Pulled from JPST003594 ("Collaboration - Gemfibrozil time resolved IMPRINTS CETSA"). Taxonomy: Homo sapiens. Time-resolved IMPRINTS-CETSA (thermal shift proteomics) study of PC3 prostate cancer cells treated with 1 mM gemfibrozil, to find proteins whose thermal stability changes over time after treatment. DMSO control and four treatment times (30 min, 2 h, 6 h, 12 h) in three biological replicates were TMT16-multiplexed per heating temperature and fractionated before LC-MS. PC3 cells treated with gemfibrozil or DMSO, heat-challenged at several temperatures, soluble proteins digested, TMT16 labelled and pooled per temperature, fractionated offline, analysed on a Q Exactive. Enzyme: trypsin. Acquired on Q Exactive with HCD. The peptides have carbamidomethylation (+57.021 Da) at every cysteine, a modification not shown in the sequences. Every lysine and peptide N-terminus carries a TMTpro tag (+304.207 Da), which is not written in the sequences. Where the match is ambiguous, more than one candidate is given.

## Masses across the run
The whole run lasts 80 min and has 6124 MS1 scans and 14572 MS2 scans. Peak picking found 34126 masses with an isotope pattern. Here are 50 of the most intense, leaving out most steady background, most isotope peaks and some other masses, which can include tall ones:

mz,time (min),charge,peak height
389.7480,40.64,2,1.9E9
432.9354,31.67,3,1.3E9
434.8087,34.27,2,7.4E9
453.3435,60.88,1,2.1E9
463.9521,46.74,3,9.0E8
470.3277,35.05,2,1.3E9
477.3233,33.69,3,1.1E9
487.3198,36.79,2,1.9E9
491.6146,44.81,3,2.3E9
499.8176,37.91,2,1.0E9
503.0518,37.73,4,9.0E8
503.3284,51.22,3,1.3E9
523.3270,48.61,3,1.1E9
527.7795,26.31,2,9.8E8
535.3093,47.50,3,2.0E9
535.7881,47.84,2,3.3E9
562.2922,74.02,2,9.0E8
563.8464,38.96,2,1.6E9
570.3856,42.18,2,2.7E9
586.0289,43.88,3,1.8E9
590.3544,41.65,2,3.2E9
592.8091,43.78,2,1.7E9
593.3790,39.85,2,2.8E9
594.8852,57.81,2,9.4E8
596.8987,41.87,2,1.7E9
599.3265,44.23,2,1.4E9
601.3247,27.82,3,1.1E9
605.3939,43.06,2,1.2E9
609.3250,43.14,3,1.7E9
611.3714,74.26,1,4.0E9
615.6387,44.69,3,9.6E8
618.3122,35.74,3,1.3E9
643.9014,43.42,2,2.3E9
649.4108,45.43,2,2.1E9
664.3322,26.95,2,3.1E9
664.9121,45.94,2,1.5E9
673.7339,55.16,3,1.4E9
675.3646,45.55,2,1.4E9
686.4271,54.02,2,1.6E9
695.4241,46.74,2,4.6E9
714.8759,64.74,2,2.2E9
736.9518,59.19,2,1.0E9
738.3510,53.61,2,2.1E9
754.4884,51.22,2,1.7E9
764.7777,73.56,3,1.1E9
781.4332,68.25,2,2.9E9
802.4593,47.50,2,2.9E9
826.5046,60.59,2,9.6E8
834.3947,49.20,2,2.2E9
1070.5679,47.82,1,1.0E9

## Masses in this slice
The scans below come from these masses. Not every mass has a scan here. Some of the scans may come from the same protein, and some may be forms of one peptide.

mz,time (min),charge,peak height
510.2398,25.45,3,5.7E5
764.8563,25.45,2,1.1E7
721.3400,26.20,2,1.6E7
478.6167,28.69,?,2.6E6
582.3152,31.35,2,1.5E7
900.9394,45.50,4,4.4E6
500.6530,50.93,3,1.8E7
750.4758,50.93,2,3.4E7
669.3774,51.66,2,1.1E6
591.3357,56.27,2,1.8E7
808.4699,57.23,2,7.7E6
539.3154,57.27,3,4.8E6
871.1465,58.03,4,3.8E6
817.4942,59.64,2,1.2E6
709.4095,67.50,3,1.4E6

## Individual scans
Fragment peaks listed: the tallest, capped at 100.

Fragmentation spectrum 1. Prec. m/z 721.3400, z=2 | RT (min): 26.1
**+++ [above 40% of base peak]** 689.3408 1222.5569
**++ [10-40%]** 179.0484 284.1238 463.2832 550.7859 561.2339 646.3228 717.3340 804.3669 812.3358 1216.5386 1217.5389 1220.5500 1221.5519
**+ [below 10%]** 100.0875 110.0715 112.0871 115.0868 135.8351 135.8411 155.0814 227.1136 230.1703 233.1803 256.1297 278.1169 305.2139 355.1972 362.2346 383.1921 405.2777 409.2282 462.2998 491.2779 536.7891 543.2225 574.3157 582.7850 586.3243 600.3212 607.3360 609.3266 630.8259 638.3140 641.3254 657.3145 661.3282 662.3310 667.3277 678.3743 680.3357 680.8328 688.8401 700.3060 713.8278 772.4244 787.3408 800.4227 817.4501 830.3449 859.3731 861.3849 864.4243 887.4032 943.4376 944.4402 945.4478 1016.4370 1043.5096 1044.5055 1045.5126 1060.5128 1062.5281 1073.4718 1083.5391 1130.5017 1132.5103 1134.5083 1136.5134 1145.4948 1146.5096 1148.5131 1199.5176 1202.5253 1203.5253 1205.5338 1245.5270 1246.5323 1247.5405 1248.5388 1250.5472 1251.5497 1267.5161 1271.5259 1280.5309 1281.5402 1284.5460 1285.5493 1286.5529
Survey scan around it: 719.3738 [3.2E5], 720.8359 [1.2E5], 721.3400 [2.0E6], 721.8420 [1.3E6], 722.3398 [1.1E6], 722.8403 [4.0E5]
Possible sequences:
1. GEM[Oxidation]SRPGEVC (confidence 0.80)
From: Prosaposin (PSAP, P07602), if the peptide is right
Identified fragments: precursor-64^2 = 689.3408, y5 = 561.2339, a2 = 463.2832, y7 = 804.3669, y6 = 717.3340, y1 = 179.0484, y8-64 = 887.4032, y2 = 278.1169, b1 = 362.2346, b2 = 491.2779, b8^2 = 582.7850, b5-17 = 864.4243, cleaved tag = 305.2139, y6-17 = 700.3060, b3-64 = 574.3157, b5-64 = 817.4501, b3 = 638.3140, immonium R-17 = 112.0871, y7-17 = 787.3408, y5-18 = 543.2225

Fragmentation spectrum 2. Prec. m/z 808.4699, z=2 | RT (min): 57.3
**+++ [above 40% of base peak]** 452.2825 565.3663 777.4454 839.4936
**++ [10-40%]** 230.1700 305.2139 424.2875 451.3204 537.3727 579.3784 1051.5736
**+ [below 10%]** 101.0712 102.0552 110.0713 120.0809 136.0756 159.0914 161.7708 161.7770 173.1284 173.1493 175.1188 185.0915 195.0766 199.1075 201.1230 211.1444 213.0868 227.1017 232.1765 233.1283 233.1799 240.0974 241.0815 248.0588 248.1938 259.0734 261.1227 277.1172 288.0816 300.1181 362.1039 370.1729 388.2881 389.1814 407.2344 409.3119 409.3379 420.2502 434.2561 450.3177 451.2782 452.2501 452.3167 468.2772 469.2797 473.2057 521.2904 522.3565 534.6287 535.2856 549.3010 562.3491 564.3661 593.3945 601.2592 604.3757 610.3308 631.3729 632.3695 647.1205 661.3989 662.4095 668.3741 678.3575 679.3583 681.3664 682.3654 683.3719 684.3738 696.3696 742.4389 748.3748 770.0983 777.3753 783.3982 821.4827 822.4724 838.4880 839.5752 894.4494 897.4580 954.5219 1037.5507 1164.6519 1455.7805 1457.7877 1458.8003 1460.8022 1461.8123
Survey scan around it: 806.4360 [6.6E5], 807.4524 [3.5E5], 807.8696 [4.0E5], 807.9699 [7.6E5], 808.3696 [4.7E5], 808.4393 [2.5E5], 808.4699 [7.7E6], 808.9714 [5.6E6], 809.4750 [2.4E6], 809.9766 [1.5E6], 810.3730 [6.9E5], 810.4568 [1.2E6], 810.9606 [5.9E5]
Possible sequences:
1. FLPDPYQK (confidence 0.99)
From: Prosaposin (PSAP, P07602)
Identified fragments: b1 = 452.2825, y4 = 839.4936, b2 = 565.3663, b4 = 777.4454, y1 = 451.3204, a1 = 424.2875, cleaved tag = 305.2139, y6 = 1051.5736, y2 = 579.3784, a2 = 537.3727, PYQ internal = 389.1814, immonium F = 120.0809, immonium Q = 101.0712, y3 = 742.4389, y2-17 = 562.3491, immonium Y = 136.0756, PD internal = 213.0868, PY-28 internal = 233.1283, y7 = 1164.6519, PDPYQ internal = 601.2592, y5 = 954.5219, y4-17 = 822.4724, PY internal = 261.1227, LP internal = 211.1444, PD-28 internal = 185.0915, PDPY internal = 473.2057, y4-18 = 821.4827, y4^2 = 420.2502

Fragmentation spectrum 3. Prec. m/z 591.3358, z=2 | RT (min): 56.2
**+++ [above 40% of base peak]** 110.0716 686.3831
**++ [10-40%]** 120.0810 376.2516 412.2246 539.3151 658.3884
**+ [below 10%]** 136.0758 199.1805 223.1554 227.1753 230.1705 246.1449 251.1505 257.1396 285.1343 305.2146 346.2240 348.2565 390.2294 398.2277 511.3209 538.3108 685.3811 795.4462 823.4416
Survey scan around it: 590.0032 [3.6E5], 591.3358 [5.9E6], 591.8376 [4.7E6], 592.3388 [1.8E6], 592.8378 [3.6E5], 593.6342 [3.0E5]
Possible sequences:
1. AYFHLLN (confidence 0.90)
From: Plastin-3 (PLS3, P13797) (or a close relative)
Identified fragments: immonium H = 110.0716, b3 = 686.3831, b2 = 539.3151, a3 = 658.3884, b1 = 376.2516, immonium F = 120.0810, b4^2 = 412.2246, LL-28 internal = 199.1805, HL internal = 251.1505, a2 = 511.3209, b4 = 823.4416, HL-28 internal = 223.1554, a4 = 795.4462, a1 = 348.2565, y2 = 246.1449, immonium Y = 136.0758, FH internal = 285.1343, cleaved tag = 305.2146, LL internal = 227.1753, FH-28 internal = 257.1396

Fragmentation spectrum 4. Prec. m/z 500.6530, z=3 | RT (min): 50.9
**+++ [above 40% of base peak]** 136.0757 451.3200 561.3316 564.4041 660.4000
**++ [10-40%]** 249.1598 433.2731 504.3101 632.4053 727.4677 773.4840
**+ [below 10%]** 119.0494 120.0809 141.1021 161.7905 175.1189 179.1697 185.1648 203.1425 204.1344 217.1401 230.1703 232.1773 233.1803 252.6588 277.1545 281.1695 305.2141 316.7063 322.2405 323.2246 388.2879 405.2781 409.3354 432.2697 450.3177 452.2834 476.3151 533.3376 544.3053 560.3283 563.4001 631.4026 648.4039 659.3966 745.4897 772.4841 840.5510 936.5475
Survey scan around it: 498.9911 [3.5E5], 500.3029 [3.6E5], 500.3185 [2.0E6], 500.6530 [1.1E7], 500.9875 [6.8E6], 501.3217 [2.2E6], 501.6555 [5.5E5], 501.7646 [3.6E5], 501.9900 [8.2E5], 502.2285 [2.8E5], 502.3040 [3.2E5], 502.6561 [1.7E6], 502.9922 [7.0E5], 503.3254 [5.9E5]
Possible sequences:
1. QAGVIYLK (confidence 0.99)
From: Importin-7 (IPO7, O95373)
Identified fragments: b3 = 561.3316, b4 = 660.4000, immonium Y = 136.0757, y1 = 451.3200, y2 = 564.4041, a4 = 632.4053, b1 = 433.2731, b5 = 773.4840, IY-28 internal = 249.1598, y3 = 727.4677, b2 = 504.3101, cleaved tag = 305.2141, a1 = 405.2781, a5 = 745.4897, IY internal = 277.1545, a2 = 476.3151, a3 = 533.3376, b6 = 936.5475, y4 = 840.5510, b3-17 = 544.3053

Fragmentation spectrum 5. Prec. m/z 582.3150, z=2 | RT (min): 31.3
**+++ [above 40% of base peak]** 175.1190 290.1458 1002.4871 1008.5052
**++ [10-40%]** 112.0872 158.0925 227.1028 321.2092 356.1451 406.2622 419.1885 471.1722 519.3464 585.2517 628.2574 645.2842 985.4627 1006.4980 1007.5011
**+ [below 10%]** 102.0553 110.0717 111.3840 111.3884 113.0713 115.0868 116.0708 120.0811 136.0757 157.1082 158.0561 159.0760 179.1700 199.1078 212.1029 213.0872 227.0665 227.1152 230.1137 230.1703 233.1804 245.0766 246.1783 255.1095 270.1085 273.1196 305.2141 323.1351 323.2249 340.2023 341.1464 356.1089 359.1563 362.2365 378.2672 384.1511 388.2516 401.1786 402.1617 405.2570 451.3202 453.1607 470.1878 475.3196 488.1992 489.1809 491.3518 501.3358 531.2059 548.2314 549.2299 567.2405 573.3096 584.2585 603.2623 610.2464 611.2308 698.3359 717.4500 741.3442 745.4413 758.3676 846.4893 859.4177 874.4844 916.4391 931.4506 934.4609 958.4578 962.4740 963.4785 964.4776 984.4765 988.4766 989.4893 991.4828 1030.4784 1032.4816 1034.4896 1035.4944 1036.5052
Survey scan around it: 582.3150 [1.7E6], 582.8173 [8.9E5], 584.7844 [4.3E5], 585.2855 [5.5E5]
Possible sequences:
1. TIPEEDR (confidence 0.99)
From: Importin-7 (IPO7, O95373)
Identified fragments: y1 = 175.1190, y2 = 290.1458, b1 = 406.2622, b2 = 519.3464, y5-17 = 628.2574, y5 = 645.2842, y3 = 419.1885, PE internal = 227.1028, PEED internal = 471.1722, PEE internal = 356.1451, y1-17 = 158.0925, immonium R-17 = 112.0872, y2-17 = 273.1196, PE-28 internal = 199.1078, y6 = 758.3676, a2 = 491.3518, b4 = 745.4413, b2-18 = 501.3358, cleaved tag = 305.2141, a1 = 378.2672, y3-17 = 402.1617, immonium E = 102.0553, b5 = 874.4844, y1-18 = 157.1082, a4 = 717.4500, y6-17 = 741.3442, y3-18 = 401.1786, precursor-18^2 = 573.3096, ED internal = 245.0766, ED-18 internal = 227.0665, a5 = 846.4893, y4 = 548.2314, y4-17 = 531.2059

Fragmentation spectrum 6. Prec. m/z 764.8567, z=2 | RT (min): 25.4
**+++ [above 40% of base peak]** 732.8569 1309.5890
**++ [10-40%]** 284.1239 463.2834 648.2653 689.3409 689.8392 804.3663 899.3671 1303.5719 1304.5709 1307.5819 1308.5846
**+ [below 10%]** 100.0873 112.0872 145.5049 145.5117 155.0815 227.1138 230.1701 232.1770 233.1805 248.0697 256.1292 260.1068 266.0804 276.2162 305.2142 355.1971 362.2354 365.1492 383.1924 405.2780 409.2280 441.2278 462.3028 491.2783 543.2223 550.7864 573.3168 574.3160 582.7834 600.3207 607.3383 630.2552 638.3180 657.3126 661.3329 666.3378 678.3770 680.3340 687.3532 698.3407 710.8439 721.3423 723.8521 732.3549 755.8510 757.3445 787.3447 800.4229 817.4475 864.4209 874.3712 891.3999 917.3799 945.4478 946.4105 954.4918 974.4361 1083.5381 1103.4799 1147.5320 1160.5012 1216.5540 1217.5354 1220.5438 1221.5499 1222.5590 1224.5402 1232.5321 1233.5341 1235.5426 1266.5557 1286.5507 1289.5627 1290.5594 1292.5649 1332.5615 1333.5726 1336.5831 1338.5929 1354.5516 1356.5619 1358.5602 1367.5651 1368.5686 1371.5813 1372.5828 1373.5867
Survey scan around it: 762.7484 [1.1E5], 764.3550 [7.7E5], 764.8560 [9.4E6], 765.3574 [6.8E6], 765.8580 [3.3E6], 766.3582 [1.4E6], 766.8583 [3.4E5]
Possible sequences:
1. GEM[Oxidation]SRPGEVCS (confidence 0.85)
From: Prosaposin (PSAP, P07602)
Identified fragments: precursor-64^2 = 732.8569, y6 = 648.2653, a2 = 463.2834, y7 = 804.3663, y8 = 891.3999, y2 = 266.0804, y9-64 = 974.4361, b2 = 491.2783, b5-17 = 864.4209, b1 = 362.2354, b3-64 = 574.3160, immonium R-17 = 112.0872, y2-18 = 248.0697, b3 = 638.3180, y6-18 = 630.2552, b5-64 = 817.4475, b8^2 = 582.7834, y7-17 = 787.3447, y10-64 = 1103.4799, cleaved tag = 305.2142, y8-17 = 874.3712, b8-17 = 1147.5320, precursor-18^2 = 755.8510, y3 = 365.1492, b5^2 = 441.2278

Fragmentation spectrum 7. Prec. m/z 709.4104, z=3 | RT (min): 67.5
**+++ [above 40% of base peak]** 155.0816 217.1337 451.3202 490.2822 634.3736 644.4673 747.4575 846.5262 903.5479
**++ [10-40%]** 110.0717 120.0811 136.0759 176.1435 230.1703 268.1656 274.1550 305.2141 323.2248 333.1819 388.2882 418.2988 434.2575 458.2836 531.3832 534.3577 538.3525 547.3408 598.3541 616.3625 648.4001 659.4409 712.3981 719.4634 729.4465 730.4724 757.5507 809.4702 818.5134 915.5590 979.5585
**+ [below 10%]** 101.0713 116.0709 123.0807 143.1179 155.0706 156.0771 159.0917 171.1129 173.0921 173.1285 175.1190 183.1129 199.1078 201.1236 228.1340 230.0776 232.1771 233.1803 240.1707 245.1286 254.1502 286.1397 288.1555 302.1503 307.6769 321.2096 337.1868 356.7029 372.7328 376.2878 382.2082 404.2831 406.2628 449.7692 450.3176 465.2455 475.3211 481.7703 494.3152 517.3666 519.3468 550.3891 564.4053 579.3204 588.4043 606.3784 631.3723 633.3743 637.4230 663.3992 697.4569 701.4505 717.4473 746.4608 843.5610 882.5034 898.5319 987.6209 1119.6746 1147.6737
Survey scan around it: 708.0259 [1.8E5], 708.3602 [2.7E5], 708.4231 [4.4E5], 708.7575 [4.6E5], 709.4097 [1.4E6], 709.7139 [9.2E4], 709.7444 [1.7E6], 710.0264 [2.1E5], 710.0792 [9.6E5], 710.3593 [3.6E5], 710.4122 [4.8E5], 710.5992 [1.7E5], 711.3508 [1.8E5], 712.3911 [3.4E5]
Possible sequences:
1. ELSLVGPFPGLNM[Oxidation]K (confidence 0.99)
From: Probable serine carboxypeptidase CPVL (CPVL, Q9H3G5)
Identified fragments: b4 = 747.4575, y1 = 451.3202, b3 = 634.3736, GP internal = 155.0816, b6 = 903.5479, b5 = 846.5262, PF-28 internal = 217.1337, y6^2 = 490.2822, b1 = 434.2575, y3-64 = 648.4001, b3-18 = 616.3625, cleaved tag = 305.2141, b2 = 547.3408, y6-64 = 915.5590, b4-18 = 729.4465, immonium F = 120.0811, y2-64 = 534.3577, a4 = 719.4634, y3 = 712.3981, y6-64^2 = 458.2836, y2 = 598.3541, y6 = 979.5585, PGL internal = 268.1656, PGLN internal = 382.2082, PF internal = 245.1286, GPF internal = 302.1503, b8 = 1147.6737, y5 = 882.5034, y6-17^2 = 481.7703, a3 = 606.3784, LN internal = 228.1340, a8 = 1119.6746, GL internal = 171.1129, y3^2 = 356.7029, LS internal = 201.1236, GL-28 internal = 143.1179, a1 = 406.2628, a2 = 519.3468, LS-28 internal = 173.1285, LS-18 internal = 183.1129, VGP internal = 254.1502

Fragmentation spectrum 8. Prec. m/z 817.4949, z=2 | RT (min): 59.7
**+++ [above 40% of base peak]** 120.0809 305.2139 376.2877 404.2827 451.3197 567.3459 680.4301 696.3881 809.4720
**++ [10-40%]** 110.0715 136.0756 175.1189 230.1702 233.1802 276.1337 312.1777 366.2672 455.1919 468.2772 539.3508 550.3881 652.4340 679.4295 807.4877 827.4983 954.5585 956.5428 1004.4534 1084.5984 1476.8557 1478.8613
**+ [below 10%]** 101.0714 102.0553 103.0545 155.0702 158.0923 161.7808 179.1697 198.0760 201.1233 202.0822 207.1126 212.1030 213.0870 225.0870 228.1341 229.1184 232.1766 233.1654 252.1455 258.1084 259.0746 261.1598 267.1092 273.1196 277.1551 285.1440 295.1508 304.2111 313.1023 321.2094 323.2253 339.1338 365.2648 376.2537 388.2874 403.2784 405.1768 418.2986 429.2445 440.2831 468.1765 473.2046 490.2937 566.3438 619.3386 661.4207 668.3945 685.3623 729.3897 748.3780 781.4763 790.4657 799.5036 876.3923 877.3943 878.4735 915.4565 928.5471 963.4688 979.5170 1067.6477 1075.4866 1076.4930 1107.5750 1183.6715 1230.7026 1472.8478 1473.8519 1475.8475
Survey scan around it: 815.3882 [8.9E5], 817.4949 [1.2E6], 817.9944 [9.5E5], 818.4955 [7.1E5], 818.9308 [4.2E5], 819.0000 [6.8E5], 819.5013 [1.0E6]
Possible sequences:
1. VYIFQEVK (confidence 0.99)
From: Plastin-3 (PLS3, P13797)
Identified fragments: immonium F = 120.0809, b1 = 404.2827, b2 = 567.3459, y1 = 451.3197, cleaved tag = 305.2139, b3 = 680.4301, a1 = 376.2877, y2 = 550.3881, y5 = 954.5585, b4 = 827.4983, b6 = 1084.5984, y3 = 679.4295, immonium Y = 136.0756, a3 = 652.4340, a2 = 539.3508, y4 = 807.4877, FQ internal = 276.1337, y7 = 1230.7026, immonium Q = 101.0714, b7 = 1183.6715, immonium E = 102.0553, FQE internal = 405.1768, y4-17 = 790.4657, IF-28 internal = 233.1654, y6 = 1067.6477, YI internal = 277.1551, a4 = 799.5036, QE internal = 258.1084, EV-28 internal = 201.1233, EV internal = 229.1184, IF internal = 261.1598, y3-18 = 661.4207

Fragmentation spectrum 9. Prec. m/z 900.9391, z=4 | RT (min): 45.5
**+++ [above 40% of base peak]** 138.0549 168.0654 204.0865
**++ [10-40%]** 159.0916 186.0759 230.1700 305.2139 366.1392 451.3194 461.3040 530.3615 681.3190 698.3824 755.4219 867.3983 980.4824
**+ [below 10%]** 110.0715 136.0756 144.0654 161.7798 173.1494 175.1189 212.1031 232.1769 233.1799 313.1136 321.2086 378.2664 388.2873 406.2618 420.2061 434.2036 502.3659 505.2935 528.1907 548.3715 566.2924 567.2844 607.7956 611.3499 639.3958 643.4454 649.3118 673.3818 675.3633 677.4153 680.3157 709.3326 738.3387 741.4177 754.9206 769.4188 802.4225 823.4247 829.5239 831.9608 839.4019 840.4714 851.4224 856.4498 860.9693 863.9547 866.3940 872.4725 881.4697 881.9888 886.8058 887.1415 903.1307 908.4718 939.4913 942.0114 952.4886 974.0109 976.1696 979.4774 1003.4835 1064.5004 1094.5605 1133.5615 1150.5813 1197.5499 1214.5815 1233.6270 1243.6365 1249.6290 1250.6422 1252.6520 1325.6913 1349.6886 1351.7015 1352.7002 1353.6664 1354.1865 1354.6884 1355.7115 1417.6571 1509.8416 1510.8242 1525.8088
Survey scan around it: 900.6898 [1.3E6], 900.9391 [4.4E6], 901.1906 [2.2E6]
Possible sequences:
1. TCDWLPKPNM[Oxidation]SASCK with an N-glycan of about 876 Da, composition not settled, taking the precursor as the M+1 isotope peak (confidence 0.90)
From: Prosaposin (PSAP, P07602)
Identified fragments: HexNAc fragment = 138.0549, HexNAc = 204.0865, HexNAc-2H2O = 168.0654, b3 = 681.3190, b4 = 867.3983, b5 = 980.4824, HexNAc-H2O = 186.0759, b7^2 = 755.4219, y3 = 698.3824, y1 = 451.3194, immonium W = 159.0916, HexHexNAc = 366.1392, cleaved tag = 305.2139, PK internal = 530.3615, HexNAc fragment = 144.0654, y2 = 611.3499, a4 = 839.4019, b1 = 406.2618, y4 = 769.4188, y5 = 856.4498, y14-18^2 = 1150.5813, a5 = 952.4886, PK-28 internal = 502.3659, y10-64^2 = 840.4714, Y0^3 = 908.4718, y10^2 = 872.4725, y6-64 = 939.4913, b2 = 566.2924, y8 = 1214.5815, b7 = 1509.8416, Hex2HexNAc = 528.1907, y8^2 = 607.7956, PN internal = 212.1031, Y1^3 = 976.1696, WLPK internal = 829.5239, LPK internal = 643.4454, y8-17 = 1197.5499, b9^2 = 860.9693, y10-17^2 = 863.9547, a1 = 378.2664, y6 = 1003.4835

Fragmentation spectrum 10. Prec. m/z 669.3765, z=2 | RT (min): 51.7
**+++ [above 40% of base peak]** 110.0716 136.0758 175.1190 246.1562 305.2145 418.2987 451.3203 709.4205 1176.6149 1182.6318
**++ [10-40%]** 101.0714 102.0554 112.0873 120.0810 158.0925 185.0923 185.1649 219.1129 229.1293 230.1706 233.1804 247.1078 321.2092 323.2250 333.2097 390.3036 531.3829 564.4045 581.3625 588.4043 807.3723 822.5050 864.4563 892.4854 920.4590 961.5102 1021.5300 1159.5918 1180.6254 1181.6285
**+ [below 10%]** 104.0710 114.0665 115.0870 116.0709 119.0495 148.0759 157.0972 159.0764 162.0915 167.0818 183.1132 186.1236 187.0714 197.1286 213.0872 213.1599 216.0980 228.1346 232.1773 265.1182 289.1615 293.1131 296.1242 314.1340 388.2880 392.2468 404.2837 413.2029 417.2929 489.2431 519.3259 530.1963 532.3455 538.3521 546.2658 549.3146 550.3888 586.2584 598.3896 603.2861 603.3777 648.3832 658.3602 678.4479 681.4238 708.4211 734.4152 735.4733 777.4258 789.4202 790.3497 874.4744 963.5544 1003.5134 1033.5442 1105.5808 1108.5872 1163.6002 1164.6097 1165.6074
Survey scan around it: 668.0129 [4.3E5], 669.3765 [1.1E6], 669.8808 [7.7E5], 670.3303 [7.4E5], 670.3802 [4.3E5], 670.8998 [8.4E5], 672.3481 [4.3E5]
Possible sequences:
1. LLGFGGGGEAR (confidence 0.99)
From: Isoform 2 of Oxidation resistance protein 1 (OXR1, Q8N573-2)
Identified fragments: b1 = 418.2987, y2 = 246.1562, y1 = 175.1190, cleaved tag = 305.2145, immonium F = 120.0810, a1 = 390.3036, y10 = 920.4590, y9 = 807.3723, y1-17 = 158.0925, b3 = 588.4043, y2-17 = 229.1293, immonium R-17 = 112.0873, immonium E = 102.0554, b2 = 531.3829, y7 = 603.2861, y9-17 = 790.3497, b4 = 735.4733, y7-17 = 586.2584, y5 = 489.2431, y6 = 546.2658, b8 = 963.5544

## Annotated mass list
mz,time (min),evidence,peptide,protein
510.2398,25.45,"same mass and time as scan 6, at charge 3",GEM[Oxidation]SRPGEVCS,PSAP
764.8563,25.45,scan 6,GEM[Oxidation]SRPGEVCS,PSAP
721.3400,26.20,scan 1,GEM[Oxidation]SRPGEVC (uncertain),"PSAP, if the peptide is right"
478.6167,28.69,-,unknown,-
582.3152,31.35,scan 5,TIPEEDR,IPO7
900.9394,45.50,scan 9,"TCDWLPKPNM[Oxidation]SASCK, glycosylated (about 876 Da of glycan, composition uncertain), taking the precursor as the M+1 isotope peak",PSAP
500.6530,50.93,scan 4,QAGVIYLK,IPO7
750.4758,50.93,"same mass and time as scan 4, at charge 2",QAGVIYLK,IPO7
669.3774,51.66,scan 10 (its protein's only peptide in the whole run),LLGFGGGGEAR,OXR1 (rests on one peptide)
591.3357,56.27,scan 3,AYFHLLN,PLS3 (or a close relative)
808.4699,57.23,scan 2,FLPDPYQK,PSAP
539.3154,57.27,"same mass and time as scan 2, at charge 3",FLPDPYQK,PSAP
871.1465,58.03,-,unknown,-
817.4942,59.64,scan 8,VYIFQEVK,PLS3
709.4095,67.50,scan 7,ELSLVGPFPGLNM[Oxidation]K,CPVL

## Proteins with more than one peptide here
- Scans 2, 6 and 9: 3 peptides of Prosaposin (PSAP, P07602). These scans cover residues 93-107, 123-133 and 442-449 of its 524 residues. Scan 1 may belong here too.
- Scans 3 and 8: 2 peptides of Plastin-3 (PLS3, P13797). These scans cover residues 78-85 and 301-307 of its 630 residues. 1 of the peptides could also come from a close relative.
- Scans 4 and 5: 2 peptides of Importin-7 (IPO7, O95373). These scans cover residues 54-61 and 82-88 of its 1038 residues.